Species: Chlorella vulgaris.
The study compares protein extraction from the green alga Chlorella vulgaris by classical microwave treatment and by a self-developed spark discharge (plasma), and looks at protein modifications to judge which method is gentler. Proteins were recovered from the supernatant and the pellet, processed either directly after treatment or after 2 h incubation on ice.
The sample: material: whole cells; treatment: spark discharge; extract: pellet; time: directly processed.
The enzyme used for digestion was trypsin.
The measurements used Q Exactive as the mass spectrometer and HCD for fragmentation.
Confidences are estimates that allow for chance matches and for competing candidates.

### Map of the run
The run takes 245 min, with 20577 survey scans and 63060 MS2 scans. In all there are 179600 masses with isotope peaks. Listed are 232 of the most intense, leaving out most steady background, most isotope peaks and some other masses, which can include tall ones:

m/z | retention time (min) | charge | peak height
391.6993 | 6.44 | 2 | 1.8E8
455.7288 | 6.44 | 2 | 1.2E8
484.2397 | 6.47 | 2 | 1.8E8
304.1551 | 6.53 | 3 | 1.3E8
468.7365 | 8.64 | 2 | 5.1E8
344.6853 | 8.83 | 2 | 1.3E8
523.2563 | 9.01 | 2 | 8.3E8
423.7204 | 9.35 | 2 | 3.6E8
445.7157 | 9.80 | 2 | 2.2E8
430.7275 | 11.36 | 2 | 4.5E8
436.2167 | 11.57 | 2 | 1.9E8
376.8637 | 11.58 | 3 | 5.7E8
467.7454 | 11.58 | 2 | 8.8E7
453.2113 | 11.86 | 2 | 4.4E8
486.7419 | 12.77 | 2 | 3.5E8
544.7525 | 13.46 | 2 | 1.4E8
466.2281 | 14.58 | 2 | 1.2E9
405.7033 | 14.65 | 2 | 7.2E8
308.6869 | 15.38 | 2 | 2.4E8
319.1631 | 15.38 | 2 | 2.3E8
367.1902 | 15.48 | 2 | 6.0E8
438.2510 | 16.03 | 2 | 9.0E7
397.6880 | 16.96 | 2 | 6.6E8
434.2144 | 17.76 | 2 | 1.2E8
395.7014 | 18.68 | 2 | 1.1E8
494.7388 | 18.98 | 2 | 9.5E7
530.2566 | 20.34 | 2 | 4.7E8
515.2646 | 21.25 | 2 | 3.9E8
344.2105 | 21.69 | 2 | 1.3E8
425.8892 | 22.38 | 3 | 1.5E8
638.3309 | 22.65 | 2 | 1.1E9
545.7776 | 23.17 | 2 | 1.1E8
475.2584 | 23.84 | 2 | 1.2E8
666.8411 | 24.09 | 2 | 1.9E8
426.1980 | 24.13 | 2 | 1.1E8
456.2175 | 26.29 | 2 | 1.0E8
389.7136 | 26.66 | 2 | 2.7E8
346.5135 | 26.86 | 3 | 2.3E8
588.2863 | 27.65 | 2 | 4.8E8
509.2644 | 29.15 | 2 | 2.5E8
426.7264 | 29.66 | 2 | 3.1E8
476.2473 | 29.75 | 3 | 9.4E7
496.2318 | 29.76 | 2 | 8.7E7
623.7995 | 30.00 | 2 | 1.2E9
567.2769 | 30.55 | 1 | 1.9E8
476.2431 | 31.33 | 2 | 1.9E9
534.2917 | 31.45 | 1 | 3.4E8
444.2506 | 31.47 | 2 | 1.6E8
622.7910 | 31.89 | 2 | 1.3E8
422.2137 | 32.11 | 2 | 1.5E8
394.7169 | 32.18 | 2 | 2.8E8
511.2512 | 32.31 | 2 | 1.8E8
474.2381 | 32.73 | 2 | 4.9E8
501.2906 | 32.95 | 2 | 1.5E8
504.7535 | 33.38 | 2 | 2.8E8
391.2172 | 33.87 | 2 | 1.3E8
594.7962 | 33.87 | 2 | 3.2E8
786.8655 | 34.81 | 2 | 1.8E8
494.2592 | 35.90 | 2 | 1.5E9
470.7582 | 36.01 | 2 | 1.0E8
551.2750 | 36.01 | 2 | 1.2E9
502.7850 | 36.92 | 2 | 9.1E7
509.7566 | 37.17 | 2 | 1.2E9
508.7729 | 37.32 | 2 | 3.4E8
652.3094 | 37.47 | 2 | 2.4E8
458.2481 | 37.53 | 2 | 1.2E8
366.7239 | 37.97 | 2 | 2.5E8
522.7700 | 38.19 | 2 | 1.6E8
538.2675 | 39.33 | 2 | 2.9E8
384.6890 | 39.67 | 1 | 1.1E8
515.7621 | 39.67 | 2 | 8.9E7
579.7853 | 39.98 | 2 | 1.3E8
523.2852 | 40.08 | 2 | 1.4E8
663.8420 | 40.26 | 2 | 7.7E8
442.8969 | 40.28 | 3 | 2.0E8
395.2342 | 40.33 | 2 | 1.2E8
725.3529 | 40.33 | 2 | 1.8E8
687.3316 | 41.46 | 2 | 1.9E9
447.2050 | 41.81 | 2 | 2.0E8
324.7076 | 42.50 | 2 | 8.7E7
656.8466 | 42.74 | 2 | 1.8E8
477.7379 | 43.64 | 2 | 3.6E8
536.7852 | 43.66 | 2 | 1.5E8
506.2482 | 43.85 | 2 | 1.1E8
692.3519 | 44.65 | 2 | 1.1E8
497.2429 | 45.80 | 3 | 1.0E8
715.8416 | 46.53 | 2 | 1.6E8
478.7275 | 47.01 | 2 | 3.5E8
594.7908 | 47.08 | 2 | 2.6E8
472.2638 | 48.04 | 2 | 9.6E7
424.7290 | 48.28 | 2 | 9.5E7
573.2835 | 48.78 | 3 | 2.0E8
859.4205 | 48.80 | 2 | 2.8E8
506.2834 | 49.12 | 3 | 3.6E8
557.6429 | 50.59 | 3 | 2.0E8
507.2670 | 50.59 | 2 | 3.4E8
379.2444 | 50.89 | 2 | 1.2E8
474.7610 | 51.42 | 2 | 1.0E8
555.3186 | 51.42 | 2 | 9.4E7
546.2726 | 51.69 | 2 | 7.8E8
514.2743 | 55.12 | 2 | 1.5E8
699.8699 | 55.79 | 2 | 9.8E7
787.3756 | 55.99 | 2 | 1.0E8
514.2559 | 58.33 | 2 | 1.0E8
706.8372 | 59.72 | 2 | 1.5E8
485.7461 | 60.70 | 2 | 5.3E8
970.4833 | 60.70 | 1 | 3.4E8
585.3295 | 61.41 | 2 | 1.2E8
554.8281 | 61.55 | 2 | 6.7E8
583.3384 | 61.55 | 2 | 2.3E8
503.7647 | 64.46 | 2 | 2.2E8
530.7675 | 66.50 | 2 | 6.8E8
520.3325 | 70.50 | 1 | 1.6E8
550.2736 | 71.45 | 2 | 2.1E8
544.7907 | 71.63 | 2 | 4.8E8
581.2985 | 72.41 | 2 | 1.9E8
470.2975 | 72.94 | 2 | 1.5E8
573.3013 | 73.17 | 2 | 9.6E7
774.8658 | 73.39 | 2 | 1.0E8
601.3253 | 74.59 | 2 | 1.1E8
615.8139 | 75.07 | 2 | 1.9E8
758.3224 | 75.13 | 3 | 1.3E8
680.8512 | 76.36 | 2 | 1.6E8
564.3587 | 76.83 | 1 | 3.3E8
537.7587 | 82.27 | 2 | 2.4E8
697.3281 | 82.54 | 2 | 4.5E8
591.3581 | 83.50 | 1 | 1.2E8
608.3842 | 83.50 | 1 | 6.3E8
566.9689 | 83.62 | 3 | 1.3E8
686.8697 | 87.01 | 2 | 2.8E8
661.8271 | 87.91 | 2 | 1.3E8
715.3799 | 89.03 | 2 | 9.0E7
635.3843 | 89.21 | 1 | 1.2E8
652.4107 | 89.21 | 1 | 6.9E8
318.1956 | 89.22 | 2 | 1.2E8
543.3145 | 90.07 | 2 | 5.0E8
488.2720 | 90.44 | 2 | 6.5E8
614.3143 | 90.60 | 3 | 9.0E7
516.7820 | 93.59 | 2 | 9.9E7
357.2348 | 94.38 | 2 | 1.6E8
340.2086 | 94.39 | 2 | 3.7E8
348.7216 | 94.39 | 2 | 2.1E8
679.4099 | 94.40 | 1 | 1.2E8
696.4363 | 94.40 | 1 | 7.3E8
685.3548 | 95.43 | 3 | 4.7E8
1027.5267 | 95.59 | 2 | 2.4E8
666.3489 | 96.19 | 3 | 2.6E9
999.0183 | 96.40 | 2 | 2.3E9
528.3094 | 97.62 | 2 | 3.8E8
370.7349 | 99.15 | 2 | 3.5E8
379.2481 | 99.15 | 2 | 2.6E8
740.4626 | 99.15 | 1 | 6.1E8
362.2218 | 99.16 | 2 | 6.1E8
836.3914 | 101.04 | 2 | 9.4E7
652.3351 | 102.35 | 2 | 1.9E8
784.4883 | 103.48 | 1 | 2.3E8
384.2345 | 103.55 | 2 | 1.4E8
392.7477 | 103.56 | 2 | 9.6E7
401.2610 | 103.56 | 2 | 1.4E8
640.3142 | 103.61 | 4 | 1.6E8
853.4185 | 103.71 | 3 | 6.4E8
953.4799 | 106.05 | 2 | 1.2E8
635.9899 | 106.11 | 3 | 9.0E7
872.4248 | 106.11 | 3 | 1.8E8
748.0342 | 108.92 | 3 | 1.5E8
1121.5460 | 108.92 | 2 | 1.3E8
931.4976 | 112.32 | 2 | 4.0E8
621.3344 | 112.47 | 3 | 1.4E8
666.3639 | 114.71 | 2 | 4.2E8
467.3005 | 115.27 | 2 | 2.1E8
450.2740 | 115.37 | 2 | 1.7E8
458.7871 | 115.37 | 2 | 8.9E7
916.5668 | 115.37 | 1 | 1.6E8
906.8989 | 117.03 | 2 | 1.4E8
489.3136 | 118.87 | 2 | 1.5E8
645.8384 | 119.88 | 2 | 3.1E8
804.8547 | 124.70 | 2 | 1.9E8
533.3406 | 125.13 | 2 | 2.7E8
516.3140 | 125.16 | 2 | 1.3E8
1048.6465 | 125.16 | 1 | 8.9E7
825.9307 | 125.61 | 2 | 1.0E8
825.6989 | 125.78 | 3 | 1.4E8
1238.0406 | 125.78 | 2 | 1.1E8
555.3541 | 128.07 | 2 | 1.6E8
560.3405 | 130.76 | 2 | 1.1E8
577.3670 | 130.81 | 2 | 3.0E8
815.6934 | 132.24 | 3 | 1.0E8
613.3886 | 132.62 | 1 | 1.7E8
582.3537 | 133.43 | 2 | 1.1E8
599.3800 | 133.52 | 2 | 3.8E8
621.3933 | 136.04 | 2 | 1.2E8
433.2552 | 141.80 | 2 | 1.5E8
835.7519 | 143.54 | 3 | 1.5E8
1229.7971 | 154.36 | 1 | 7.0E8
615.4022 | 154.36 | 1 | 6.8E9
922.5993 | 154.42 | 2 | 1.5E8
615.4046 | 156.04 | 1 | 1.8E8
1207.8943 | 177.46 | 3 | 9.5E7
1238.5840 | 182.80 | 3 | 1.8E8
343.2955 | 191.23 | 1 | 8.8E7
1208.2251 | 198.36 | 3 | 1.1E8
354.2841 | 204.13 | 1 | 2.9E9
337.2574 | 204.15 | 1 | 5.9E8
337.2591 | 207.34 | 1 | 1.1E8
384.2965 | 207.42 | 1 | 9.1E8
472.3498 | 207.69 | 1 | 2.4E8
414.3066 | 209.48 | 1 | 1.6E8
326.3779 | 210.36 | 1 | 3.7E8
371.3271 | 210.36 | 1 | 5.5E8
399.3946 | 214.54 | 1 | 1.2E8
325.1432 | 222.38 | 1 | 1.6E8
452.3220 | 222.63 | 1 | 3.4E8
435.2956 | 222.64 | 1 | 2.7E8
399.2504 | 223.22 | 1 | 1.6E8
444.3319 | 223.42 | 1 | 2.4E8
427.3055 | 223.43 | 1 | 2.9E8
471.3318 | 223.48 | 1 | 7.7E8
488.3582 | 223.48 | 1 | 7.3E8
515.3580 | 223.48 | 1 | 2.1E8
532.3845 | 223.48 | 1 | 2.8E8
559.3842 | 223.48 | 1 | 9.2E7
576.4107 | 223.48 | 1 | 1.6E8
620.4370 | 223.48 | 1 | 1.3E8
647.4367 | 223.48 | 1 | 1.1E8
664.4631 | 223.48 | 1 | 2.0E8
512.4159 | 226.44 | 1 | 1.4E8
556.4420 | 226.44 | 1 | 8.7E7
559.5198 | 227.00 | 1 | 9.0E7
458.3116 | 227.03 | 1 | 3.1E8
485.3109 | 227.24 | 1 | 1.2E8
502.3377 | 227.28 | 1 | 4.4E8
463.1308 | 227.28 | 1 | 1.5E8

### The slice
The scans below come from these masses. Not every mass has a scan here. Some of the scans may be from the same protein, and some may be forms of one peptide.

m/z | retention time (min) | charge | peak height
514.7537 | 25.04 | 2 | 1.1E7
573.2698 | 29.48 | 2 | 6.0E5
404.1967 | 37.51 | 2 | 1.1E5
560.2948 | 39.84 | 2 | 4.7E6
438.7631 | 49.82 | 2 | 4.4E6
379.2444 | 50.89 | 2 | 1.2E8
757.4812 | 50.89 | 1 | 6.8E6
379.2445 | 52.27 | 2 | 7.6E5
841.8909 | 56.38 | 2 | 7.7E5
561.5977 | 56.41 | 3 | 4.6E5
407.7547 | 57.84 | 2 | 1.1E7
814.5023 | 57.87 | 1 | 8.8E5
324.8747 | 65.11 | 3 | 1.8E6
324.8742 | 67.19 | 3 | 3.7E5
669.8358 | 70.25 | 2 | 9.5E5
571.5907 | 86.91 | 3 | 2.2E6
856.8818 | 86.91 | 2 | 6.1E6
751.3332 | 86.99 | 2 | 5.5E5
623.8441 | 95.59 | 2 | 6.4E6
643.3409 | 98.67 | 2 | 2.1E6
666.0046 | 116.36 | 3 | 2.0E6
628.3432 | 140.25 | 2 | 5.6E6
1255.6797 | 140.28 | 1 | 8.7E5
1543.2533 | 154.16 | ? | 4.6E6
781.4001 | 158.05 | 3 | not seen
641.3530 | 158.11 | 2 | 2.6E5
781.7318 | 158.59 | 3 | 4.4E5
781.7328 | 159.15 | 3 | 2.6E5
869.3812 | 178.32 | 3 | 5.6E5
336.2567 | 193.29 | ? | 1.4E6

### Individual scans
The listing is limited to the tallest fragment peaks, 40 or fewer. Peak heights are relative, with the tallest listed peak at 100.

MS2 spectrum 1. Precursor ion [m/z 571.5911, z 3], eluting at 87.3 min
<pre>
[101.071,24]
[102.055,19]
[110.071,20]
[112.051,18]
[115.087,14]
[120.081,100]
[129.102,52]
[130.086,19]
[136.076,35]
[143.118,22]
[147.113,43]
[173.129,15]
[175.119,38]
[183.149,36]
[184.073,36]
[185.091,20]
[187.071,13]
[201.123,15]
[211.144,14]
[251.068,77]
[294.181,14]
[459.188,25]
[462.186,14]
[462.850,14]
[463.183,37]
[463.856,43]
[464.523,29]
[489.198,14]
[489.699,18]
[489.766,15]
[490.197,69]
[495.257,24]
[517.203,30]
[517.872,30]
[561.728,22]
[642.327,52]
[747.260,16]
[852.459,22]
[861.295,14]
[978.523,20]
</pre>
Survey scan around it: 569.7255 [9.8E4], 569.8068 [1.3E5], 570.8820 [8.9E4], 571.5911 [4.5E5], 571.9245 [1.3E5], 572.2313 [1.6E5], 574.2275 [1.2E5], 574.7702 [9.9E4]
Hits:
1) NPGSM(ox)DQDPIFSNFK | very likely, 90%
Explained peaks: 120.081 -> F immonium; 129.102 -> y1-H2O; 642.327 -> y5; 147.113 -> y1; 495.257 -> y4; 101.071 -> Q immonium; 852.459 -> y7; 130.086 -> y1-NH3; 294.181 -> y2; 861.295 -> b8

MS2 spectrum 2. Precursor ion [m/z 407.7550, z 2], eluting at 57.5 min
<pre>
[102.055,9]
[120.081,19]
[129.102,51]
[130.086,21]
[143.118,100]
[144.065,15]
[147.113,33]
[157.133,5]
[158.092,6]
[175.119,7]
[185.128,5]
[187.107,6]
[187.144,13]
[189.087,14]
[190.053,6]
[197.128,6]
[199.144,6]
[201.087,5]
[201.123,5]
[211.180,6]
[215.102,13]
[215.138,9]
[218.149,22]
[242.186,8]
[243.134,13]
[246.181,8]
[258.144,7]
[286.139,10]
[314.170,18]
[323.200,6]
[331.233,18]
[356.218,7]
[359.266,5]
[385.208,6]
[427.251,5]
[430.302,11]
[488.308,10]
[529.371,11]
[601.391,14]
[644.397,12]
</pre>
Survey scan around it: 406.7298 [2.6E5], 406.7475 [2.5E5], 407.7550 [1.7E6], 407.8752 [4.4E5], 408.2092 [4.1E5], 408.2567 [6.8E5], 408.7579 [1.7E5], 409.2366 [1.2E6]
Hits:
1) (cam)-LDVVIAK | very likely, 90%
Explained peaks: 143.118 -> a1; 129.102 -> y1-H2O; 147.113 -> y1; 218.149 -> y2; 130.086 -> y1-NH3; 331.233 -> y3; 314.170 -> DVV internal; 215.102 -> DV internal; 644.397 -> y6; 529.371 -> y5; 430.302 -> y4; 286.139 -> b2; 258.144 -> a2; 385.208 -> b3; 187.107 -> DV-CO internal; 199.144 -> VV internal; 185.128 -> IA internal; 201.123 -> y2-NH3; 157.133 -> IA-CO internal; 427.251 -> DVVI internal

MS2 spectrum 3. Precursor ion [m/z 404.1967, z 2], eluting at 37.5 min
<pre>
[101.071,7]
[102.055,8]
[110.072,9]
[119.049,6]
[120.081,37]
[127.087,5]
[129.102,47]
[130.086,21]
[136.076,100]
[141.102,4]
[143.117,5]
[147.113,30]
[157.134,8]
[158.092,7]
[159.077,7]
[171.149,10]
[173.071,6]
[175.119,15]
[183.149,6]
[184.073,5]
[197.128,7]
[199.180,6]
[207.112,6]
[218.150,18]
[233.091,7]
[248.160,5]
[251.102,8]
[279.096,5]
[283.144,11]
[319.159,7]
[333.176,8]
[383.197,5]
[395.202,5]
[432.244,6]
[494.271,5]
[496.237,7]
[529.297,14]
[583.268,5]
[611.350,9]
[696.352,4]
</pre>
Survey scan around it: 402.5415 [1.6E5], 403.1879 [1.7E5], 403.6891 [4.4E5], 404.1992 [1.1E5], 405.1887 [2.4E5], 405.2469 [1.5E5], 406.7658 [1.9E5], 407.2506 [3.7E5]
Hits:
1) YDPLGDK | near certain, 98%
Explained peaks: 136.076 -> Y immonium; 129.102 -> y1-H2O; 147.113 -> y1; 130.086 -> y1-NH3; 529.297 -> y5; 251.102 -> a2; 319.159 -> y3; 432.244 -> y4; 279.096 -> b2

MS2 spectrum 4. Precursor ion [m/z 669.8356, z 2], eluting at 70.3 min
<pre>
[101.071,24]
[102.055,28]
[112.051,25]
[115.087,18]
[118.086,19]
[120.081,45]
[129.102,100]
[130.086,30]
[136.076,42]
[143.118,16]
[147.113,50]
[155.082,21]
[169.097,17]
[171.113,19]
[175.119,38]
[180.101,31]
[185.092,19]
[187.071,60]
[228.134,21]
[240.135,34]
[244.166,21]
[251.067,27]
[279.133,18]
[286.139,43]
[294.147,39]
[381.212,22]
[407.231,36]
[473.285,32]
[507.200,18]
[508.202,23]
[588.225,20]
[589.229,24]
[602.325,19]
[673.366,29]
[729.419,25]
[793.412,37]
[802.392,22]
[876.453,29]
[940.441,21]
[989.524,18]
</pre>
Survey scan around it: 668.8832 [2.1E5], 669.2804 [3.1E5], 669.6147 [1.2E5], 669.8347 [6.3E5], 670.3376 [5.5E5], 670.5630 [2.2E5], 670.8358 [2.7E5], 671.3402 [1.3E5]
Hits:
1) EGVLM(ox)TDAVLM(ox)K | near certain, 99%
Explained peaks: 129.102 -> y1-H2O; 187.071 -> b2; 147.113 -> y1; 286.139 -> b3; 294.147 -> y2; 793.412 -> y7; 407.231 -> y3; 130.086 -> y1-NH3; 876.453 -> y8-CH4SO; 102.055 -> a1; 381.212 -> b4-H2O; 940.441 -> y8

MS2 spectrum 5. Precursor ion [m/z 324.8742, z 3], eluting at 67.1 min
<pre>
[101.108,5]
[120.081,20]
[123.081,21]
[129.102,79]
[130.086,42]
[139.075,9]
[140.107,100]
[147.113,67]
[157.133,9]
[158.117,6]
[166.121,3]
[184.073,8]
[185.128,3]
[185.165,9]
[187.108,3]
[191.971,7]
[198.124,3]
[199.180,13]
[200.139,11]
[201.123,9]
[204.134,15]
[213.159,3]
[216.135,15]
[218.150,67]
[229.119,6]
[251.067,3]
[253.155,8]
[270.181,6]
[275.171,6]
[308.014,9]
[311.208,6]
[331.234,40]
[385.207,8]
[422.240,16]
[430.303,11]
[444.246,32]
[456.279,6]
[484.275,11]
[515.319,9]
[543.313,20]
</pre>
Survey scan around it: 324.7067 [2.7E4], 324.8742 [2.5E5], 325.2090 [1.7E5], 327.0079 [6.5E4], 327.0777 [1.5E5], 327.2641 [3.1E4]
Compared with scan 2, the neutral mass is about 158.11 Da heavier. The peaks in common include scan 2's y1, y2, y3 and y4. Shifted by that mass: that scan's b2 to 444.246 (b4 here), b3 to 543.313 (b5 here).
Hits:
1) SKLDVVIAK | near certain, 99%
Explained peaks: 129.102 -> y1-H2O; 147.113 -> y1; 218.150 -> y2; 130.086 -> y1-NH3; 331.234 -> y3; 444.246 -> b4; 543.313 -> b5; 216.135 -> b2; 430.303 -> y4; 200.139 -> y2-H2O; 515.319 -> a5; 185.165 -> VI-CO internal; 201.123 -> y2-NH3; 157.133 -> IA-CO internal; 456.279 -> KLDV internal; 311.208 -> b3-H2O; 229.119 -> LD internal; 101.108 -> K immonium; 213.159 -> VI internal; 185.128 -> IA internal; 198.124 -> b2-H2O; 166.121 -> y3²⁺

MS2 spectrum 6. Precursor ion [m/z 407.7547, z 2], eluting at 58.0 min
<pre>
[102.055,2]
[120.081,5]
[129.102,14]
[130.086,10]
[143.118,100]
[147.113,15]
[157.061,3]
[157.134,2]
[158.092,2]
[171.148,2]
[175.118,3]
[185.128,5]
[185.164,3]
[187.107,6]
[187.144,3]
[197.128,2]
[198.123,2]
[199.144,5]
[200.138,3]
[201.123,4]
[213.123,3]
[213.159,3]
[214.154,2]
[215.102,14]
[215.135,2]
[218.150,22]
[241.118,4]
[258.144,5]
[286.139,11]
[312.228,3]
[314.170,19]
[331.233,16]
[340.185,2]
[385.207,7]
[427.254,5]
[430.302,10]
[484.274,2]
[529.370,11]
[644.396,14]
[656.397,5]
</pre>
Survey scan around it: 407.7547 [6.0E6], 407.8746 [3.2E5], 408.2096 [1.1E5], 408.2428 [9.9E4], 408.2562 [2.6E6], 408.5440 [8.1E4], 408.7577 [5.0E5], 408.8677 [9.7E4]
The same precursor as scan 2. Shared peaks include that scan's b2, b3, y1, y2, y3, y4, y5 and y6.
Hits:
1) (cam)-LDVVIAK | very likely, 90%
Explained peaks: 143.118 -> a1; 218.150 -> y2; 314.170 -> DVV internal; 331.233 -> y3; 147.113 -> y1; 644.396 -> y6; 129.102 -> y1-H2O; 215.102 -> DV internal; 286.139 -> b2; 529.370 -> y5; 430.302 -> y4; 130.086 -> y1-NH3; 385.207 -> b3; 187.107 -> DV-CO internal; 199.144 -> VV internal; 185.128 -> IA internal; 427.254 -> DVVI internal; 258.144 -> a2; 201.123 -> y2-NH3; 200.138 -> y2-H2O; 185.164 -> VI-CO internal; 213.159 -> VI internal; 312.228 -> VVI internal; 171.148 -> VV-CO internal; 484.274 -> b4; 157.134 -> IA-CO internal

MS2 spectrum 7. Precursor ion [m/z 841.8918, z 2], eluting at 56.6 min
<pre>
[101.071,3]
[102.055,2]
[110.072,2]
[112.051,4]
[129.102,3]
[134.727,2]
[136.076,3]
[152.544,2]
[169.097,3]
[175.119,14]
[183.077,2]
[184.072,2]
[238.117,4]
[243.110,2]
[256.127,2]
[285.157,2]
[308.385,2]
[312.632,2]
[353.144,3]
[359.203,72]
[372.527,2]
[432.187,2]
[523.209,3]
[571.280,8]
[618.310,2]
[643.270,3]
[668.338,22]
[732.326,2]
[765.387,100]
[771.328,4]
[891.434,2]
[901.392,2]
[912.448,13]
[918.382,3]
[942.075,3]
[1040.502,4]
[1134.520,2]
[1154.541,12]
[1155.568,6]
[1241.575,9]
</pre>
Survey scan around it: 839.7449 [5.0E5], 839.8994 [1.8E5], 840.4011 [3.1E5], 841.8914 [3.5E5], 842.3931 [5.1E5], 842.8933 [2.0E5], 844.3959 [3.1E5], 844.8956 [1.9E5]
Hits:
1) ADGPTSNQFPPPDPSR | near certain, 99%
Explained peaks: 765.387 -> y7; 359.203 -> y3; 668.338 -> y6; 175.119 -> y1; 912.448 -> y8; 1154.541 -> y10; 1241.575 -> y11; 571.280 -> y5; 771.328 -> b8; 1040.502 -> y9; 238.117 -> GPT-H2O internal; 918.382 -> b9; 643.270 -> b7; 101.071 -> Q immonium; 256.127 -> GPT internal; 243.110 -> NQ internal

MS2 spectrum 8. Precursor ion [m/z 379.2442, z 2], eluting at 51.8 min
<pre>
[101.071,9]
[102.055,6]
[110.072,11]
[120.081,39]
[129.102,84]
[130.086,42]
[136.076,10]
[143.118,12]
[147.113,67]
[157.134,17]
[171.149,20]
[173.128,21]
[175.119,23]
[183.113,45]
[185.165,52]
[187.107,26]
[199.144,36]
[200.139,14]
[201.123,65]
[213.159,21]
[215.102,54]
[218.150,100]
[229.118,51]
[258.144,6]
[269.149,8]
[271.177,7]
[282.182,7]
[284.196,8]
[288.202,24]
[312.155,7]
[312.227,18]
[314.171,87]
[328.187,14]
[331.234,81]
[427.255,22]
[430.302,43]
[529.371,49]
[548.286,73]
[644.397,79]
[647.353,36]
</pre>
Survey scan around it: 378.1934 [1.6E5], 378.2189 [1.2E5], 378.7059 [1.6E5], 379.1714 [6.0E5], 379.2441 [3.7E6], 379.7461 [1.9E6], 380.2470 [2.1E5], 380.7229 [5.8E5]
Relative to scan 6, the neutral mass is about 57.02 Da lighter. Recurring here: that scan's y1, y2, y3, y4, y5 and y6. Moved by the same mass: scan 6's b2 to 229.118, b3 to 328.187, b4 to 427.255.
Hits:
1) LDVVIAK | near certain, 99%
Explained peaks: 218.150 -> y2; 314.171 -> DVV internal; 129.102 -> y1-H2O; 331.234 -> y3; 644.397 -> y6; 147.113 -> y1; 201.123 -> a2; 215.102 -> DV internal; 185.165 -> VI-CO internal; 229.118 -> b2; 529.371 -> y5; 430.302 -> y4; 130.086 -> y1-NH3; 199.144 -> VV internal; 187.107 -> DV-CO internal; 427.255 -> b4; 213.159 -> VI internal; 171.149 -> VV-CO internal; 312.227 -> VVI internal; 328.187 -> b3; 200.139 -> y2-H2O; 284.196 -> VIA internal

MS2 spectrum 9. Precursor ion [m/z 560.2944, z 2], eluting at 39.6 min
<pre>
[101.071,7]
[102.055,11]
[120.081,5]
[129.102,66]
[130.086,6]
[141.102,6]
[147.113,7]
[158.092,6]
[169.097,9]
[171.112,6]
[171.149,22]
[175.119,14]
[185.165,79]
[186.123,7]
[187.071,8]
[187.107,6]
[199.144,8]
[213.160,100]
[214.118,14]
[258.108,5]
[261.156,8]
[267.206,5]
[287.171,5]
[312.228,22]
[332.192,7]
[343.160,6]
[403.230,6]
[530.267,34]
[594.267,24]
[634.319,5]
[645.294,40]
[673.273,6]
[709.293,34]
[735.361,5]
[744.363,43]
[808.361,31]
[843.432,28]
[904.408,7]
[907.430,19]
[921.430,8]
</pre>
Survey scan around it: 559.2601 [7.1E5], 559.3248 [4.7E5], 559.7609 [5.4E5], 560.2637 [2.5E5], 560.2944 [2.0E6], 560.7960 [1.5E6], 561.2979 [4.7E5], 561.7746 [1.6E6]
Hits:
1) VLVVDGGASM(ox)R | near certain, 99%
Explained peaks: 213.160 -> b2; 185.165 -> a2; 744.363 -> y8-CH4SO; 645.294 -> y7-CH4SO; 709.293 -> y7; 530.267 -> y6-CH4SO; 808.361 -> y8; 843.432 -> y9-CH4SO; 594.267 -> y6; 312.228 -> b3; 171.149 -> VV-CO internal; 907.430 -> y9; 175.119 -> y1; 199.144 -> VV internal; 158.092 -> y1-NH3

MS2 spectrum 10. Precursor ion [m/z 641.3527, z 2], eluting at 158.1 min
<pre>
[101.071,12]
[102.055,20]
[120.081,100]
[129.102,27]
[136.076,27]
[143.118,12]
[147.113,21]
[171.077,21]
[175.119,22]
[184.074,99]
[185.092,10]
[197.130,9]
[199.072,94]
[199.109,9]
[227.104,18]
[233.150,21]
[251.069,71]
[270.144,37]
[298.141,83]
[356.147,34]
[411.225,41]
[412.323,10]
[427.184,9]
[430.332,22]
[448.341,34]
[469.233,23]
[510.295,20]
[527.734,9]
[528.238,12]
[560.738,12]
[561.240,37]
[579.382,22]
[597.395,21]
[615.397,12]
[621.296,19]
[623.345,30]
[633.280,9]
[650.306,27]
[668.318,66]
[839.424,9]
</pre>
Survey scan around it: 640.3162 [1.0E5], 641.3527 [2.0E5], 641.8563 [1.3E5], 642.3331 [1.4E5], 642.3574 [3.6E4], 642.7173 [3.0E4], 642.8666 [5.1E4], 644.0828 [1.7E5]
Hits:
1) (+26)-DGVIVAPEELTL | toss-up, 40%
Explained peaks: 199.072 -> b2; 298.141 -> b3; 411.225 -> b4; 270.144 -> a3; 356.147 -> PEE internal; 469.233 -> PEEL internal; 233.150 -> y2; 171.077 -> a2; 102.055 -> E immonium; 510.295 -> b5; 427.184 -> APEE internal

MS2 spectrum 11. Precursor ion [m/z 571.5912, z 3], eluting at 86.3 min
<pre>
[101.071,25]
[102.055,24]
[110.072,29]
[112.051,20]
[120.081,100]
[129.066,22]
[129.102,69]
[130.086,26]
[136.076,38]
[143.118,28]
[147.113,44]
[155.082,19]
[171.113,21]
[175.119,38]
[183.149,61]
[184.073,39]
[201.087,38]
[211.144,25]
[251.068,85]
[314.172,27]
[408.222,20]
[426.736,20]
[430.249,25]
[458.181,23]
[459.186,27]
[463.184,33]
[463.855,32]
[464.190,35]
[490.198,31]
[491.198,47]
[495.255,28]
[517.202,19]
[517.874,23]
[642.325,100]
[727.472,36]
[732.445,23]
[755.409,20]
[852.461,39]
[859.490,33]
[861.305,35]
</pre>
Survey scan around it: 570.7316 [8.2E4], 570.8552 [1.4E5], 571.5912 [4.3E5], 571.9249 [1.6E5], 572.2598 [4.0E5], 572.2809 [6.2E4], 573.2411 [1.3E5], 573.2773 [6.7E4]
The same precursor as scan 1. Shared peaks include scan 1's b8, y1, y4, y5 and y7.
Hits:
1) NPGSM(ox)DQDPIFSNFK | very likely, 90%
Explained peaks: 120.081 -> F immonium; 642.325 -> y5; 129.102 -> y1-H2O; 147.113 -> y1; 852.461 -> y7; 861.305 -> b8; 495.255 -> y4; 130.086 -> y1-NH3; 101.071 -> Q immonium; 755.409 -> y6; 426.736 -> y7²⁺; 408.222 -> y3

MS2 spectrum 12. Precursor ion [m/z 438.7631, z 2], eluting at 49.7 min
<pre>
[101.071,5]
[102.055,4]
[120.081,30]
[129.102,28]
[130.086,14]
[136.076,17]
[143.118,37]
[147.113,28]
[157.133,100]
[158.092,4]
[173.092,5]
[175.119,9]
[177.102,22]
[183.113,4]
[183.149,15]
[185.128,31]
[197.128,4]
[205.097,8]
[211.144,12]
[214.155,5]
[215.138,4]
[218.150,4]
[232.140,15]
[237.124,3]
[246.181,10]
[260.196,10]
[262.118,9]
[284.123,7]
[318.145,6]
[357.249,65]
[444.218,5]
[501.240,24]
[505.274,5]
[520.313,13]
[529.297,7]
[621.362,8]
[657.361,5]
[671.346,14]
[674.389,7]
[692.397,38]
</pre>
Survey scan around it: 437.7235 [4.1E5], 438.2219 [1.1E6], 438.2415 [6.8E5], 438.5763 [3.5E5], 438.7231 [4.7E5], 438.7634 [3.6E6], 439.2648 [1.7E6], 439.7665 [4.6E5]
Hits:
1) ALATYPLK | near certain, 98%
Explained peaks: 157.133 -> a2; 357.249 -> y3; 692.397 -> y6; 185.128 -> b2; 129.102 -> y1-H2O; 147.113 -> y1; 136.076 -> Y immonium; 183.149 -> PL-CO internal; 130.086 -> y1-NH3; 520.313 -> y4; 211.144 -> PL internal; 260.196 -> y2; 621.362 -> y5; 674.389 -> y6-H2O; 173.092 -> AT internal

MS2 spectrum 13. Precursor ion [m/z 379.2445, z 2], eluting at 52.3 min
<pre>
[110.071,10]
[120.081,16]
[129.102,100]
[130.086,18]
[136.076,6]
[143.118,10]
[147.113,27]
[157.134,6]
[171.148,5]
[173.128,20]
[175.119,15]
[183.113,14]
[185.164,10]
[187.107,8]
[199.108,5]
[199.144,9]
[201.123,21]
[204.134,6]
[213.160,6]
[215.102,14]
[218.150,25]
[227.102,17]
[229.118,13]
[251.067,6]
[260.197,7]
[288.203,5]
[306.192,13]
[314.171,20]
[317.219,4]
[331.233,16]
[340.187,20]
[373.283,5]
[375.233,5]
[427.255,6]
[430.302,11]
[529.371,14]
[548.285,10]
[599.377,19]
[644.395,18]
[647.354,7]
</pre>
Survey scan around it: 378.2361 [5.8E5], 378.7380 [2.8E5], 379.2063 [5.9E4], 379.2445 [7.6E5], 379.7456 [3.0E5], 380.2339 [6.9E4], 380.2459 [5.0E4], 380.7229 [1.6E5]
Same precursor as scan 8. Recurring here: that scan's b2, b4, y1, y2, y3, y4, y5 and y6.
Hits:
1) LDVVIAK | near certain, 99%
Explained peaks: 129.102 -> y1-H2O; 147.113 -> y1; 218.150 -> y2; 201.123 -> a2; 314.171 -> DVV internal; 130.086 -> y1-NH3; 644.395 -> y6; 331.233 -> y3; 529.371 -> y5; 229.118 -> b2; 430.302 -> y4; 427.255 -> b4

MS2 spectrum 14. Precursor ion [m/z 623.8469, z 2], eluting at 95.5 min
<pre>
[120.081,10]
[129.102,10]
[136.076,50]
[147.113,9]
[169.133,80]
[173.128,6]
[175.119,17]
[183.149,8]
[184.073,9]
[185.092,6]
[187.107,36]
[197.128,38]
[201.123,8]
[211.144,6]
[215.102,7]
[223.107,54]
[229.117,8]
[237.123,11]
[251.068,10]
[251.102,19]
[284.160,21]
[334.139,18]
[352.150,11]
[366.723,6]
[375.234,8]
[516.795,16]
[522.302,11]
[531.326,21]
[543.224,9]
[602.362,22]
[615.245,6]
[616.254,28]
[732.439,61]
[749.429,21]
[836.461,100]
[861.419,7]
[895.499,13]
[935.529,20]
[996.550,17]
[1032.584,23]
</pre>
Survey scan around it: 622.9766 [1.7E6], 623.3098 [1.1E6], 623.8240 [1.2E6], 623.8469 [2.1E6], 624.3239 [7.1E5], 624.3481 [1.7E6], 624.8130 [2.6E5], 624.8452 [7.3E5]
Hits:
1) DVPVSFAGVTVR | very likely, 90%
Explained peaks: 836.461 -> y8; 187.107 -> a2; 1032.584 -> y10; 602.362 -> y6; 531.326 -> y5; 284.160 -> a3; 749.429 -> y7; 935.529 -> y9; 175.119 -> y1; 516.795 -> y10²⁺; 120.081 -> F immonium; 375.234 -> y3; 215.102 -> b2

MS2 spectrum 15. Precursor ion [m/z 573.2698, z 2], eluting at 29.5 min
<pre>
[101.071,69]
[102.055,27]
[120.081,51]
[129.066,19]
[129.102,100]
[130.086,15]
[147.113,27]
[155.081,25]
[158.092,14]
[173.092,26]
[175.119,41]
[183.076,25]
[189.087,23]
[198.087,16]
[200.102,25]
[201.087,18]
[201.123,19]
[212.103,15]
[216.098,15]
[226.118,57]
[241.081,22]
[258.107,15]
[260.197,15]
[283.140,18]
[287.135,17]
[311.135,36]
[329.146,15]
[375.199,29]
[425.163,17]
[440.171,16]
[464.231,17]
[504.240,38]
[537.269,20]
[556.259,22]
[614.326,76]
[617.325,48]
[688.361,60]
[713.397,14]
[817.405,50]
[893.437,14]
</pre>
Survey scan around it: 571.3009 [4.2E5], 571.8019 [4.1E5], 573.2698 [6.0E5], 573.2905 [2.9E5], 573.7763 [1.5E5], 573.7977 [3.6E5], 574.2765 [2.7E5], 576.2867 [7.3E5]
Hits:
1) EAQEALEAER | very likely, 90%
Explained peaks: 101.071 -> Q immonium; 688.361 -> y6; 817.405 -> y7; 617.325 -> y5; 175.119 -> y1; 504.240 -> y4; 311.135 -> b3-H2O; 375.199 -> y3; 102.055 -> a1; 173.092 -> a2; 183.076 -> b2-H2O; 200.102 -> AQ internal; 201.087 -> b2; 287.135 -> y2-NH3; 464.231 -> y8-H2O²⁺; 258.107 -> QE internal; 329.146 -> b3; 158.092 -> y1-NH3

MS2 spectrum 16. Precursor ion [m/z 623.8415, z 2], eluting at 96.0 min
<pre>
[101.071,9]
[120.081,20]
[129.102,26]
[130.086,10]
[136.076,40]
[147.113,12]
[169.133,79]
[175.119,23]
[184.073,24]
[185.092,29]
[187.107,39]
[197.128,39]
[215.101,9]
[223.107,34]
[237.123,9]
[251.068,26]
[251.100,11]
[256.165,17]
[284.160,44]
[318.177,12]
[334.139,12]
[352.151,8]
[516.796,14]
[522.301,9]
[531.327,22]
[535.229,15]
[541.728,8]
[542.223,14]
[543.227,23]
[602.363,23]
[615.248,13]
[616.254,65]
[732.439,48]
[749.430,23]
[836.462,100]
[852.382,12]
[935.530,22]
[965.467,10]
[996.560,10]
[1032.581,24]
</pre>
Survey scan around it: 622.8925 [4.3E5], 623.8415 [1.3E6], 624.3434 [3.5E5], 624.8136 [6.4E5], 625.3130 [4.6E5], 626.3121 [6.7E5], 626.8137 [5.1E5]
The same precursor as scan 14. The peaks in common include scan 14's y1, y5, y6, y7, y8, y9, y10 and y10²⁺.
Hits:
1) DVPVSFAGVTVR | near certain, 99%
Explained peaks: 836.462 -> y8; 284.160 -> a3; 187.107 -> a2; 1032.581 -> y10; 602.363 -> y6; 175.119 -> y1; 749.430 -> y7; 935.530 -> y9; 531.327 -> y5; 120.081 -> F immonium; 516.796 -> y10²⁺; 215.101 -> b2

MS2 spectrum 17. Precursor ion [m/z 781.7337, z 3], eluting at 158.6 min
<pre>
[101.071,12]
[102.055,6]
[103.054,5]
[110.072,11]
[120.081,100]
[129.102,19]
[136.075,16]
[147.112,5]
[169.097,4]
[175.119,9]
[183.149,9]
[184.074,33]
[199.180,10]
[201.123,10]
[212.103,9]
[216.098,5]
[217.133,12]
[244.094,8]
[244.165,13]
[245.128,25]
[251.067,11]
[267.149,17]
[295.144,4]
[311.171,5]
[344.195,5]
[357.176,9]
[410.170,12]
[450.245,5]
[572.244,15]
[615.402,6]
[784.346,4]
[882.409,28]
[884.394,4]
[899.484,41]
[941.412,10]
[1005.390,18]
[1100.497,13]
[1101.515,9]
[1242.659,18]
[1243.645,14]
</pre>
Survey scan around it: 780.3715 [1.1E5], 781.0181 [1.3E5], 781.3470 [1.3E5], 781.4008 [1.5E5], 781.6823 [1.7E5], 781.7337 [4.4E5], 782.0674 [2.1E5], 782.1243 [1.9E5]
Hits:
1) HDVGYPGGVFAPFVPGNLEELK via the M+1 peak | toss-up, 60%
Explained peaks: 120.081 -> F immonium; 899.484 -> y8; 882.409 -> b9; 245.128 -> PF internal; 129.102 -> y1-H2O; 1242.659 -> y11; 136.075 -> Y immonium; 572.244 -> b5; 1100.497 -> b11; 217.133 -> PF-CO internal; 110.072 -> H immonium; 212.103 -> PGG internal; 357.176 -> NLE internal; 102.055 -> E immonium; 344.195 -> PFV internal; 147.112 -> y1; 450.245 -> y8²⁺; 311.171 -> PGGV internal; 169.097 -> AP internal

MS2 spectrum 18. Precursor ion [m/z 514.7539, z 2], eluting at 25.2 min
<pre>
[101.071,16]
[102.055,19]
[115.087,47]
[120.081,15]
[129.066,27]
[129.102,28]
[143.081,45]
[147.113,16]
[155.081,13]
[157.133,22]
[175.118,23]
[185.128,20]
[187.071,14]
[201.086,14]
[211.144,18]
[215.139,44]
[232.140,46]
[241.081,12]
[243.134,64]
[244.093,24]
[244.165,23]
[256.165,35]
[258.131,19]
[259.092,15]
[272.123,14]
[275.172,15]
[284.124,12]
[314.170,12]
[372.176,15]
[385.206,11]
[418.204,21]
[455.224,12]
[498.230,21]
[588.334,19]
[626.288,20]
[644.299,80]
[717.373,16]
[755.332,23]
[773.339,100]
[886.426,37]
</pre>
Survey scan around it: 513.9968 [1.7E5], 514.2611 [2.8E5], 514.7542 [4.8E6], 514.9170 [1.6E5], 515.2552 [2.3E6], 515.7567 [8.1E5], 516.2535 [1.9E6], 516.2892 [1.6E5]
Hits:
1) AALEEPGEGR | near certain, 99%
Explained peaks: 773.339 -> y7; 644.299 -> y6; 243.134 -> LE internal; 115.087 -> a2; 232.140 -> y2; 143.081 -> b2; 215.139 -> LE-CO internal; 886.426 -> y8; 256.165 -> b3; 244.093 -> GEG internal; 755.332 -> y7-H2O; 175.118 -> y1; 157.133 -> AL-CO internal; 498.230 -> y5-NH3; 418.204 -> y4; 626.288 -> y6-H2O; 185.128 -> AL internal; 102.055 -> E immonium; 258.131 -> y5²⁺; 372.176 -> LEE internal; 259.092 -> EE internal; 187.071 -> GE internal; 155.081 -> PG internal; 241.081 -> EE-H2O internal; 314.170 -> ALE internal; 284.124 -> EPG internal; 385.206 -> b4

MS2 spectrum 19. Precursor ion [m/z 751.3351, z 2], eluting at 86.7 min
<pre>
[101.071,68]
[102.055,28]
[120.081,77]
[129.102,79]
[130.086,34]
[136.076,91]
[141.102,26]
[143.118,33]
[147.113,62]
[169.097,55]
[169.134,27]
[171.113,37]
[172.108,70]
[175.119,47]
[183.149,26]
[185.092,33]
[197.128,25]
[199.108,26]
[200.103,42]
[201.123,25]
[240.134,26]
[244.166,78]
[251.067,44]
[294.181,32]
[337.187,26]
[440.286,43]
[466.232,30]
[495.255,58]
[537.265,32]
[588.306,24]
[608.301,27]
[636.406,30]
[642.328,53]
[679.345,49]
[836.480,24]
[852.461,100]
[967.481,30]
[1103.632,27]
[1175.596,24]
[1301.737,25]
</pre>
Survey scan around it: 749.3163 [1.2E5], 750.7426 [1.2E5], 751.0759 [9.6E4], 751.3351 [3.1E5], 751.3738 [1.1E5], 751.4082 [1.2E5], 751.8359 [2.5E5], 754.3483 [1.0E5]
Against scan 1, the neutral mass is about 211.10 Da lighter. Shared peaks include that scan's y1, y2, y4, y5 and y7.
Hits:
1) GSM(ox)DQDPIFSNFK | near certain, 99%
Explained peaks: 852.461 -> y7; 129.102 -> y1-H2O; 120.081 -> F immonium; 101.071 -> Q immonium; 147.113 -> y1; 495.255 -> y4; 642.328 -> y5; 130.086 -> y1-NH3; 294.181 -> y2; 967.481 -> y8

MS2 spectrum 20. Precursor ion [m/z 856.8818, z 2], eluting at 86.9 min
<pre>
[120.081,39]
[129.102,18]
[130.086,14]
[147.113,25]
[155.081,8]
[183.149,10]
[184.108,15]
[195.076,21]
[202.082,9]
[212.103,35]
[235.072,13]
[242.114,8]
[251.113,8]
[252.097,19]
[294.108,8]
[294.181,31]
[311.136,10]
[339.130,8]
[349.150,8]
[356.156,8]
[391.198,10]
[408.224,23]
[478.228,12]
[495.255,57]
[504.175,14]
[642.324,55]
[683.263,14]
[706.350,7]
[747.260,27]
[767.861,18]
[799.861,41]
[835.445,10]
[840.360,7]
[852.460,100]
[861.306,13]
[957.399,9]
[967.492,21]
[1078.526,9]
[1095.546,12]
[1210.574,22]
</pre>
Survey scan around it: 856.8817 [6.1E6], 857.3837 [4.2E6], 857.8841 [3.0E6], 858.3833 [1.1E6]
Same neutral mass as scan 1, in a different charge state and at about the same time. Shared peaks include that scan's b8, y1, y2, y4, y5 and y7.
Hits:
1) NPGSM(ox)DQDPIFSNFK | near certain, 99%
Explained peaks: 852.460 -> y7; 495.255 -> y4; 642.324 -> y5; 799.861 -> y14²⁺; 120.081 -> F immonium; 212.103 -> b2; 294.181 -> y2; 147.113 -> y1; 408.224 -> y3; 1210.574 -> y10; 967.492 -> y8; 195.076 -> b2-NH3; 252.097 -> b3-NH3; 767.861 -> y14-CH4SO²⁺; 129.102 -> y1-H2O; 184.108 -> a2; 504.175 -> PGSM(ox)D internal; 130.086 -> y1-NH3; 861.306 -> b8; 478.228 -> y4-NH3; 1095.546 -> y9; 391.198 -> y3-NH3; 202.082 -> SN internal; 1078.526 -> y9-NH3; 349.150 -> FSN internal; 356.156 -> b4; 242.114 -> PGS internal; 339.130 -> b4-NH3; 155.081 -> PG internal; 251.113 -> b3-H2O

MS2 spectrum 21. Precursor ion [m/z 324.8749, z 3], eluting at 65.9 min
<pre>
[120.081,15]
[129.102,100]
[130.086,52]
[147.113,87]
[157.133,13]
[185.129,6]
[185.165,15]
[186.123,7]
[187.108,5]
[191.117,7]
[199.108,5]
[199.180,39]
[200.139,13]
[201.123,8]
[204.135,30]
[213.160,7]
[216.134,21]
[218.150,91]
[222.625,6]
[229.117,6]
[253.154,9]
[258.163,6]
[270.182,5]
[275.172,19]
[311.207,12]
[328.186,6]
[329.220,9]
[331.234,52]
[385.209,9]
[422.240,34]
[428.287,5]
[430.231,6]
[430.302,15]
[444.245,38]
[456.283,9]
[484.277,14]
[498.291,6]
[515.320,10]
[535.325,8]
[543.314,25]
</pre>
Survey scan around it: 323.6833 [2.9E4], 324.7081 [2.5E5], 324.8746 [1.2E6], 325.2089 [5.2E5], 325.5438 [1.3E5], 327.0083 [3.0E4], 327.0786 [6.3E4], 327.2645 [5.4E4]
Same precursor as scan 5. Recurring here: that scan's b2, b4, b5, y1, y2, y3 and y4.
Hits:
1) SKLDVVIAK | near certain, 99%
Explained peaks: 129.102 -> y1-H2O; 218.150 -> y2; 147.113 -> y1; 331.234 -> y3; 130.086 -> y1-NH3; 444.245 -> b4; 543.314 -> b5; 216.134 -> b2; 185.165 -> VI-CO internal; 430.302 -> y4; 157.133 -> IA-CO internal; 200.139 -> y2-H2O; 311.207 -> b3-H2O; 515.320 -> a5; 456.283 -> KLDV internal; 329.220 -> b3; 201.123 -> y2-NH3; 213.160 -> VI internal; 229.117 -> LD internal; 222.625 -> b4²⁺; 185.129 -> IA internal; 328.186 -> LDV internal; 199.108 -> b2-NH3

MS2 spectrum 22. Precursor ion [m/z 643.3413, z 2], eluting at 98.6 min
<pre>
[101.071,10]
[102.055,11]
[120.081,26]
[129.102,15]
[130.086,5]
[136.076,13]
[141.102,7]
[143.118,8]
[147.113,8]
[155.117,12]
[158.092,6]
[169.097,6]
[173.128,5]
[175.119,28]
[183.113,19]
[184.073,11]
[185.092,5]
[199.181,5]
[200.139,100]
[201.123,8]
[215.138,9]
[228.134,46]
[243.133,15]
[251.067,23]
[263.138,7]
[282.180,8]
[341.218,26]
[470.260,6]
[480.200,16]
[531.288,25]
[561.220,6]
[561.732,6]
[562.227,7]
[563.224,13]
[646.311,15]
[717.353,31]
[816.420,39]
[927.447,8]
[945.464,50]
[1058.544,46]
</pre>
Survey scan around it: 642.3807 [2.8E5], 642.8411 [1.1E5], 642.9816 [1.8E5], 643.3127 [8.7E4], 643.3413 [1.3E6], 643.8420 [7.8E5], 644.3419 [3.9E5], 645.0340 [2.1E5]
Hits:
1) NLLEVADNLER | near certain, 99%
Explained peaks: 200.139 -> a2; 945.464 -> y8; 228.134 -> b2; 1058.544 -> y9; 816.420 -> y7; 717.353 -> y6; 175.119 -> y1; 341.218 -> b3; 531.288 -> y4; 243.133 -> LE internal; 646.311 -> y5; 102.055 -> E immonium; 215.138 -> LE-CO internal; 927.447 -> y8-H2O; 470.260 -> b4; 158.092 -> y1-NH3

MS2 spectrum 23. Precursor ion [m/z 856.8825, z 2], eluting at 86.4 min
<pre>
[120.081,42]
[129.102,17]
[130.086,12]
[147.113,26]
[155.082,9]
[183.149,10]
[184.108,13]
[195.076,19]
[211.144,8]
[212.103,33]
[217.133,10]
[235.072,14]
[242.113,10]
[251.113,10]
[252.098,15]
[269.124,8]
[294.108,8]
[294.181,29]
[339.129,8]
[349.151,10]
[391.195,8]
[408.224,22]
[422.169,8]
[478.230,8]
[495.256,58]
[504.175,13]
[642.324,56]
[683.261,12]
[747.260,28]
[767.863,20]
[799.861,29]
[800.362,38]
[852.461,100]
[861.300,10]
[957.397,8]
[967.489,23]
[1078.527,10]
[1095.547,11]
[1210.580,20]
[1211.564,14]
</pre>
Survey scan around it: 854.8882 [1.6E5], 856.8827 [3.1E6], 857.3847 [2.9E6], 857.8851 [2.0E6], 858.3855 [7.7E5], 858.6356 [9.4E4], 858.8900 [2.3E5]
Same neutral mass as scan 1, at another charge. The peaks in common include scan 1's b8, y1, y2, y4, y5 and y7.
Hits:
1) NPGSM(ox)DQDPIFSNFK | near certain, 99%
Explained peaks: 852.461 -> y7; 495.256 -> y4; 642.324 -> y5; 120.081 -> F immonium; 800.362 -> y14²⁺ M+1; 212.103 -> b2; 799.861 -> y14²⁺; 294.181 -> y2; 147.113 -> y1; 967.489 -> y8; 408.224 -> y3; 1210.580 -> y10; 767.863 -> y14-CH4SO²⁺; 195.076 -> b2-NH3; 129.102 -> y1-H2O; 252.098 -> b3-NH3; 504.175 -> PGSM(ox)D internal; 184.108 -> a2; 130.086 -> y1-NH3; 1095.547 -> y9; 861.300 -> b8; 183.149 -> PI-CO internal; 1078.527 -> y9-NH3; 349.151 -> FSN internal; 251.113 -> b3-H2O; 242.113 -> PGS internal; 155.082 -> PG internal; 478.230 -> y4-NH3; 269.124 -> b3; 339.129 -> b4-NH3; 391.195 -> y3-NH3; 211.144 -> PI internal

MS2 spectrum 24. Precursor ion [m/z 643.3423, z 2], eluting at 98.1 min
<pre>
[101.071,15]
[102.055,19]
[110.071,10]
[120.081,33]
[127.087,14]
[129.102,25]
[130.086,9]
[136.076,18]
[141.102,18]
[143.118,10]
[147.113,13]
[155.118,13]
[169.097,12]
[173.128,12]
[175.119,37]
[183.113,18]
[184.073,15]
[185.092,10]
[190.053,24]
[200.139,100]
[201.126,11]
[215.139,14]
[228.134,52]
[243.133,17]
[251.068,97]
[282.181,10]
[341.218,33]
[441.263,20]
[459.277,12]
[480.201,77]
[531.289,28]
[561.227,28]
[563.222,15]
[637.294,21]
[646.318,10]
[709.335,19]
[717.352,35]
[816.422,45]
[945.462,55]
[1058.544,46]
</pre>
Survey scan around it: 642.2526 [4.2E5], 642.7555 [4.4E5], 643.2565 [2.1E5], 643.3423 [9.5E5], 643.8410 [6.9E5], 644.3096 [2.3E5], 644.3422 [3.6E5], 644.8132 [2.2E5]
The same precursor as scan 22. Shared peaks include scan 22's b3, y1, y4, y5, y6, y7, y8 and y9.
Hits:
1) NLLEVADNLER | near certain, 99%
Explained peaks: 200.139 -> a2; 945.462 -> y8; 228.134 -> b2; 1058.544 -> y9; 816.422 -> y7; 175.119 -> y1; 717.352 -> y6; 341.218 -> b3; 531.289 -> y4; 102.055 -> E immonium; 243.133 -> LE internal; 215.139 -> LE-CO internal; 646.318 -> y5

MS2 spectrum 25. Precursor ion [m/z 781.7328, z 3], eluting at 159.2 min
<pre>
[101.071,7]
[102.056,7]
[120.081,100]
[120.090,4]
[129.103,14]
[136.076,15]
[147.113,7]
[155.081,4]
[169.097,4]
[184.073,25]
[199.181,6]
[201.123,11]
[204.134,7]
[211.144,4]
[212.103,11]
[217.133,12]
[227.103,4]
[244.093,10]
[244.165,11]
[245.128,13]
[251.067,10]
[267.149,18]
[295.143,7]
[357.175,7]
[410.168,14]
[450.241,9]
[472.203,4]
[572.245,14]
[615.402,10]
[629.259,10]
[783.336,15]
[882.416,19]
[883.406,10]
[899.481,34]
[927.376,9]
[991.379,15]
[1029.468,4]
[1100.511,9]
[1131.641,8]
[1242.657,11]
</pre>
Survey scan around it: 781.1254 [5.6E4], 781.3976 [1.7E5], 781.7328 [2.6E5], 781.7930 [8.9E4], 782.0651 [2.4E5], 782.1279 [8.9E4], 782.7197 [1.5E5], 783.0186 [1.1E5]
Hits:
1) HDVGYPGGVFAPFVPGNLEELK via the M+1 peak | very likely, 90%
Explained peaks: 120.081 -> F immonium; 899.481 -> y8; 882.416 -> b9; 783.336 -> b8; 136.076 -> Y immonium; 572.245 -> b5; 129.103 -> y1-H2O; 245.128 -> PF internal; 217.133 -> PF-CO internal; 212.103 -> PGG internal; 1242.657 -> y11; 1100.511 -> b11; 450.241 -> y8²⁺; 102.056 -> E immonium; 357.175 -> NLE internal; 147.113 -> y1; 155.081 -> PG internal; 1029.468 -> b10; 169.097 -> AP internal

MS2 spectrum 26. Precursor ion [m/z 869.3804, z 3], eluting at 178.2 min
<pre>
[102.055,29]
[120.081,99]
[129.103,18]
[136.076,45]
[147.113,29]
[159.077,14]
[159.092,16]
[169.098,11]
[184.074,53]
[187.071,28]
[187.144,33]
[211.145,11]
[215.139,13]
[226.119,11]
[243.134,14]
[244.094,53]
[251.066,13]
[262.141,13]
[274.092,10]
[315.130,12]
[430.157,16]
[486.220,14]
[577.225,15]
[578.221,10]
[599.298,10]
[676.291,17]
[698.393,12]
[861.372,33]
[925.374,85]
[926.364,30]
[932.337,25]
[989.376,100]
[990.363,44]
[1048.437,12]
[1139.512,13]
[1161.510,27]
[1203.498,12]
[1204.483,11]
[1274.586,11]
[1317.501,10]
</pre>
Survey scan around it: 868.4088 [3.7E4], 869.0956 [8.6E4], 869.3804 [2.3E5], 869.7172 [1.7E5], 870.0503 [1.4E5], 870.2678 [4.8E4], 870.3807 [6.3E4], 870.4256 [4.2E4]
Hits:
1) DAGADFVGAEDLIETIGGGM(ox)M(ox)DFDK | near certain, 99%
Explained peaks: 989.376 -> y9; 120.081 -> F immonium; 925.374 -> y9-CH4SO; 244.094 -> b3; 187.144 -> TI-CO internal; 102.055 -> E immonium; 147.113 -> y1; 187.071 -> b2; 1161.510 -> b12; 932.337 -> y8; 129.103 -> y1-H2O; 676.291 -> b7; 430.157 -> b5; 577.225 -> b6; 159.077 -> a2; 243.134 -> IE internal; 215.139 -> TI internal; 1139.512 -> y11-CH4SO; 262.141 -> y2; 1048.437 -> b11; 1203.498 -> y11; 315.130 -> b4; 1274.586 -> b13

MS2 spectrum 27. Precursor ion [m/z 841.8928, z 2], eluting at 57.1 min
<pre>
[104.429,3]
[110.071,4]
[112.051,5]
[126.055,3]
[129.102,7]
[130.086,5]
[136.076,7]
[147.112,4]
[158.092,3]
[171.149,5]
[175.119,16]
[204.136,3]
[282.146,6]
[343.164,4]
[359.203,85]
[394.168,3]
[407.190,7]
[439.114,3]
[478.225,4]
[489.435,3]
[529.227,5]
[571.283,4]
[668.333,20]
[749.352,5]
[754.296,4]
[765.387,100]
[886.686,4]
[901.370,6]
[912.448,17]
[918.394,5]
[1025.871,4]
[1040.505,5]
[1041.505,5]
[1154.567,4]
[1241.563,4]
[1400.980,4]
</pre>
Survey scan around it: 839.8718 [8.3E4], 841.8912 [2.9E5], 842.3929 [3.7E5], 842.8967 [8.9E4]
The same precursor as scan 7. The peaks in common include scan 7's y1, y3, y5, y6, y7, y8, y9 and y10.
Hits:
1) ADGPTSNQFPPPDPSR | near certain, 99%
Explained peaks: 765.387 -> y7; 359.203 -> y3; 668.333 -> y6; 912.448 -> y8; 175.119 -> y1; 407.190 -> PPPD internal; 901.370 -> b9-NH3; 918.394 -> b9; 1041.505 -> y9 M+1; 1040.505 -> y9; 529.227 -> b6; 571.283 -> y5; 1154.567 -> y10; 754.296 -> b8-NH3; 343.164 -> GPTS internal; 158.092 -> y1-NH3

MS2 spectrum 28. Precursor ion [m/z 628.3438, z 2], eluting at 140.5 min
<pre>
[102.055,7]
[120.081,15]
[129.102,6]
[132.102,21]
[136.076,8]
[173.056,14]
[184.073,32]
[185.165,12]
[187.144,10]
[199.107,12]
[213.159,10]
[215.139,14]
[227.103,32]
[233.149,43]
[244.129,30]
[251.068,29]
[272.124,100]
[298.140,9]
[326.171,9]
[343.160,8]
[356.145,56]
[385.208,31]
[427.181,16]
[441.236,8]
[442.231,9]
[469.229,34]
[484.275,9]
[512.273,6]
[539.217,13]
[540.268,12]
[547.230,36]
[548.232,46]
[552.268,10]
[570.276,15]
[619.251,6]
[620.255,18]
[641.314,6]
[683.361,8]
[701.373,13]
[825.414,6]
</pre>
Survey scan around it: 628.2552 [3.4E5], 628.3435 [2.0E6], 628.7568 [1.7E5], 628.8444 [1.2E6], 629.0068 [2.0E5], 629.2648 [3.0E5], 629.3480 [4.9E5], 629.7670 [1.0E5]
Hits:
1) DGVIVAPEELTL | very likely, 95%
Explained peaks: 272.124 -> b3; 356.145 -> PEE internal; 233.149 -> y2; 469.229 -> PEEL internal; 385.208 -> b4; 244.129 -> a3; 132.102 -> y1; 427.181 -> APEE internal; 570.276 -> PEELT internal; 173.056 -> b2; 215.139 -> y2-H2O; 701.373 -> y6; 298.140 -> APE internal; 484.275 -> b5; 683.361 -> y6-H2O; 102.055 -> E immonium

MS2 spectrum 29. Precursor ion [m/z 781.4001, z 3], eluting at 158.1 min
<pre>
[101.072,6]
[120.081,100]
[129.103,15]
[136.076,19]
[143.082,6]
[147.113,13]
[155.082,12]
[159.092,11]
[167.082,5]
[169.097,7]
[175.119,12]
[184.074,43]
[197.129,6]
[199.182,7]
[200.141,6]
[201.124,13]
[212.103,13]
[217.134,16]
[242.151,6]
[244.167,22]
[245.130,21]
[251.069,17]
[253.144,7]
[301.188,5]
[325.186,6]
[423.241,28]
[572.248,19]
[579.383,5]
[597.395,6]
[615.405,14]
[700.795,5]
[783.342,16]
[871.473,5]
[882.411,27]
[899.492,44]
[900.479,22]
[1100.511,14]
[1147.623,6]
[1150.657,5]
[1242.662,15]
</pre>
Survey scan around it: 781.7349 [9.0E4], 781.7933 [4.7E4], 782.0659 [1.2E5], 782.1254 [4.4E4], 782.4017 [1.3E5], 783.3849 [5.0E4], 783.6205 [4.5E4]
Hits:
1) HDVGYPGGVFAPFVPGNLEELK | very likely, 90%
Explained peaks: 120.081 -> F immonium; 899.492 -> y8; 882.411 -> b9; 245.130 -> PF internal; 572.248 -> b5; 136.076 -> Y immonium; 783.342 -> b8; 217.134 -> PF-CO internal; 1242.662 -> y11; 129.103 -> y1-H2O; 1100.511 -> b11; 212.103 -> PGG internal; 147.113 -> y1; 155.082 -> PG internal; 169.097 -> AP internal; 197.129 -> VP internal

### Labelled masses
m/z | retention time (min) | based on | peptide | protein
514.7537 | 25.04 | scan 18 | AALEEPGEGR | 4-hydroxy-4-methyl-2-oxoglutarate aldolase (A0A9D4TMR5)
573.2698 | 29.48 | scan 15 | EAQEALEAER | GrpE protein homolog (A0A9D4TZI9)
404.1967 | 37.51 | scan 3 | YDPLGDK | GrpE protein homolog (A0A9D4TZI9)
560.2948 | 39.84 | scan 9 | VLVVDGGASM(ox)R | 4-hydroxy-4-methyl-2-oxoglutarate aldolase (A0A9D4TMR5)
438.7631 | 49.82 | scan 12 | ALATYPLK | 4-hydroxy-4-methyl-2-oxoglutarate aldolase (A0A9D4TMR5)
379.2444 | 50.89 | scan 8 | LDVVIAK | Uncharacterized protein (A0A9D4TQP5)
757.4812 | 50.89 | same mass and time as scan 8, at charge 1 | LDVVIAK | Uncharacterized protein (A0A9D4TQP5)
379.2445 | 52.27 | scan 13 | LDVVIAK | Uncharacterized protein (A0A9D4TQP5)
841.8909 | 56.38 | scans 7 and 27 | ADGPTSNQFPPPDPSR | 4-hydroxy-4-methyl-2-oxoglutarate aldolase (A0A9D4TMR5)
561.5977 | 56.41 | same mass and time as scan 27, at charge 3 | ADGPTSNQFPPPDPSR | 4-hydroxy-4-methyl-2-oxoglutarate aldolase (A0A9D4TMR5)
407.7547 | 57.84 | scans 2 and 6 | (cam)-LDVVIAK | Uncharacterized protein (A0A9D4TQP5)
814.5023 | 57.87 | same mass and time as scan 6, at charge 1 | (cam)-LDVVIAK | Uncharacterized protein (A0A9D4TQP5)
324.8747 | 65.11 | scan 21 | SKLDVVIAK | Uncharacterized protein (A0A9D4TQP5)
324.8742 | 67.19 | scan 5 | SKLDVVIAK | Uncharacterized protein (A0A9D4TQP5)
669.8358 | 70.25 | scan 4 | EGVLM(ox)TDAVLM(ox)K | GrpE protein homolog (A0A9D4TZI9)
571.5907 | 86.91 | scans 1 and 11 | NPGSM(ox)DQDPIFSNFK | Chlorophyll a-b binding protein, chloroplastic (A0A9D4TWQ0)
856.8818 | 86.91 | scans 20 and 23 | NPGSM(ox)DQDPIFSNFK | Chlorophyll a-b binding protein, chloroplastic (A0A9D4TWQ0)
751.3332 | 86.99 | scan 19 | GSM(ox)DQDPIFSNFK | Chlorophyll a-b binding protein, chloroplastic (A0A9D4TWQ0)
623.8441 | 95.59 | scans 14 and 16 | DVPVSFAGVTVR | 4-hydroxy-4-methyl-2-oxoglutarate aldolase (A0A9D4TMR5)
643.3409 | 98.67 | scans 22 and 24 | NLLEVADNLER | GrpE protein homolog (A0A9D4TZI9)
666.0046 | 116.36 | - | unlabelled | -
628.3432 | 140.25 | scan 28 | DGVIVAPEELTL | 4-hydroxy-4-methyl-2-oxoglutarate aldolase (A0A9D4TMR5)
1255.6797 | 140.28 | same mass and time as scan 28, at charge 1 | DGVIVAPEELTL | 4-hydroxy-4-methyl-2-oxoglutarate aldolase (A0A9D4TMR5)
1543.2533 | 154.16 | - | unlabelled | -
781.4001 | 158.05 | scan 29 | HDVGYPGGVFAPFVPGNLEELK | Chlorophyll a-b binding protein, chloroplastic (A0A9D4TWQ0)
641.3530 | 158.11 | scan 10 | (+26)-DGVIVAPEELTL (only a guess) | 4-hydroxy-4-methyl-2-oxoglutarate aldolase (A0A9D4TMR5), if the peptide is right
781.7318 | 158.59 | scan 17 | HDVGYPGGVFAPFVPGNLEELK via the M+1 peak (uncertain) | Chlorophyll a-b binding protein, chloroplastic (A0A9D4TWQ0), if the peptide is right
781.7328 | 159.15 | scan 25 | HDVGYPGGVFAPFVPGNLEELK via the M+1 peak | Chlorophyll a-b binding protein, chloroplastic (A0A9D4TWQ0)
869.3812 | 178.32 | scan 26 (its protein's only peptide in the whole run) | DAGADFVGAEDLIETIGGGM(ox)M(ox)DFDK | Ribosomal protein (A0A9D4TRH4) (rests on one peptide)
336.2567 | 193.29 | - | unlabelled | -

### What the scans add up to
- Scans 1, 11, 19, 20, 23, 25 and 29: 3 peptides of Chlorophyll a-b binding protein, chloroplastic (D9Q98_005969, A0A9D4TWQ0). These scans cover residues 143-157 and 161-182 of its 266 residues. Scan 17 may belong here too.
- Scans 2, 5, 6, 8, 13 and 21: 2 peptides of Uncharacterized protein (D9Q98_010584, A0A9D4TQP5). These scans cover residues 196-204 of its 206 residues.
- Scans 3, 4, 15, 22 and 24: 4 peptides of GrpE protein homolog (D9Q98_001078, A0A9D4TZI9). These scans cover residues 101-110, 152-162, 192-203 and 213-219 of its 296 residues.
- Scans 7, 9, 12, 14, 16, 18, 27 and 28: 6 peptides of 4-hydroxy-4-methyl-2-oxoglutarate aldolase (D9Q98_005788, A0A9D4TMR5). These scans cover residues 31-46, 103-123, 164-171, 181-192 and 202-213 of its 213 residues. Scan 10 may belong here too.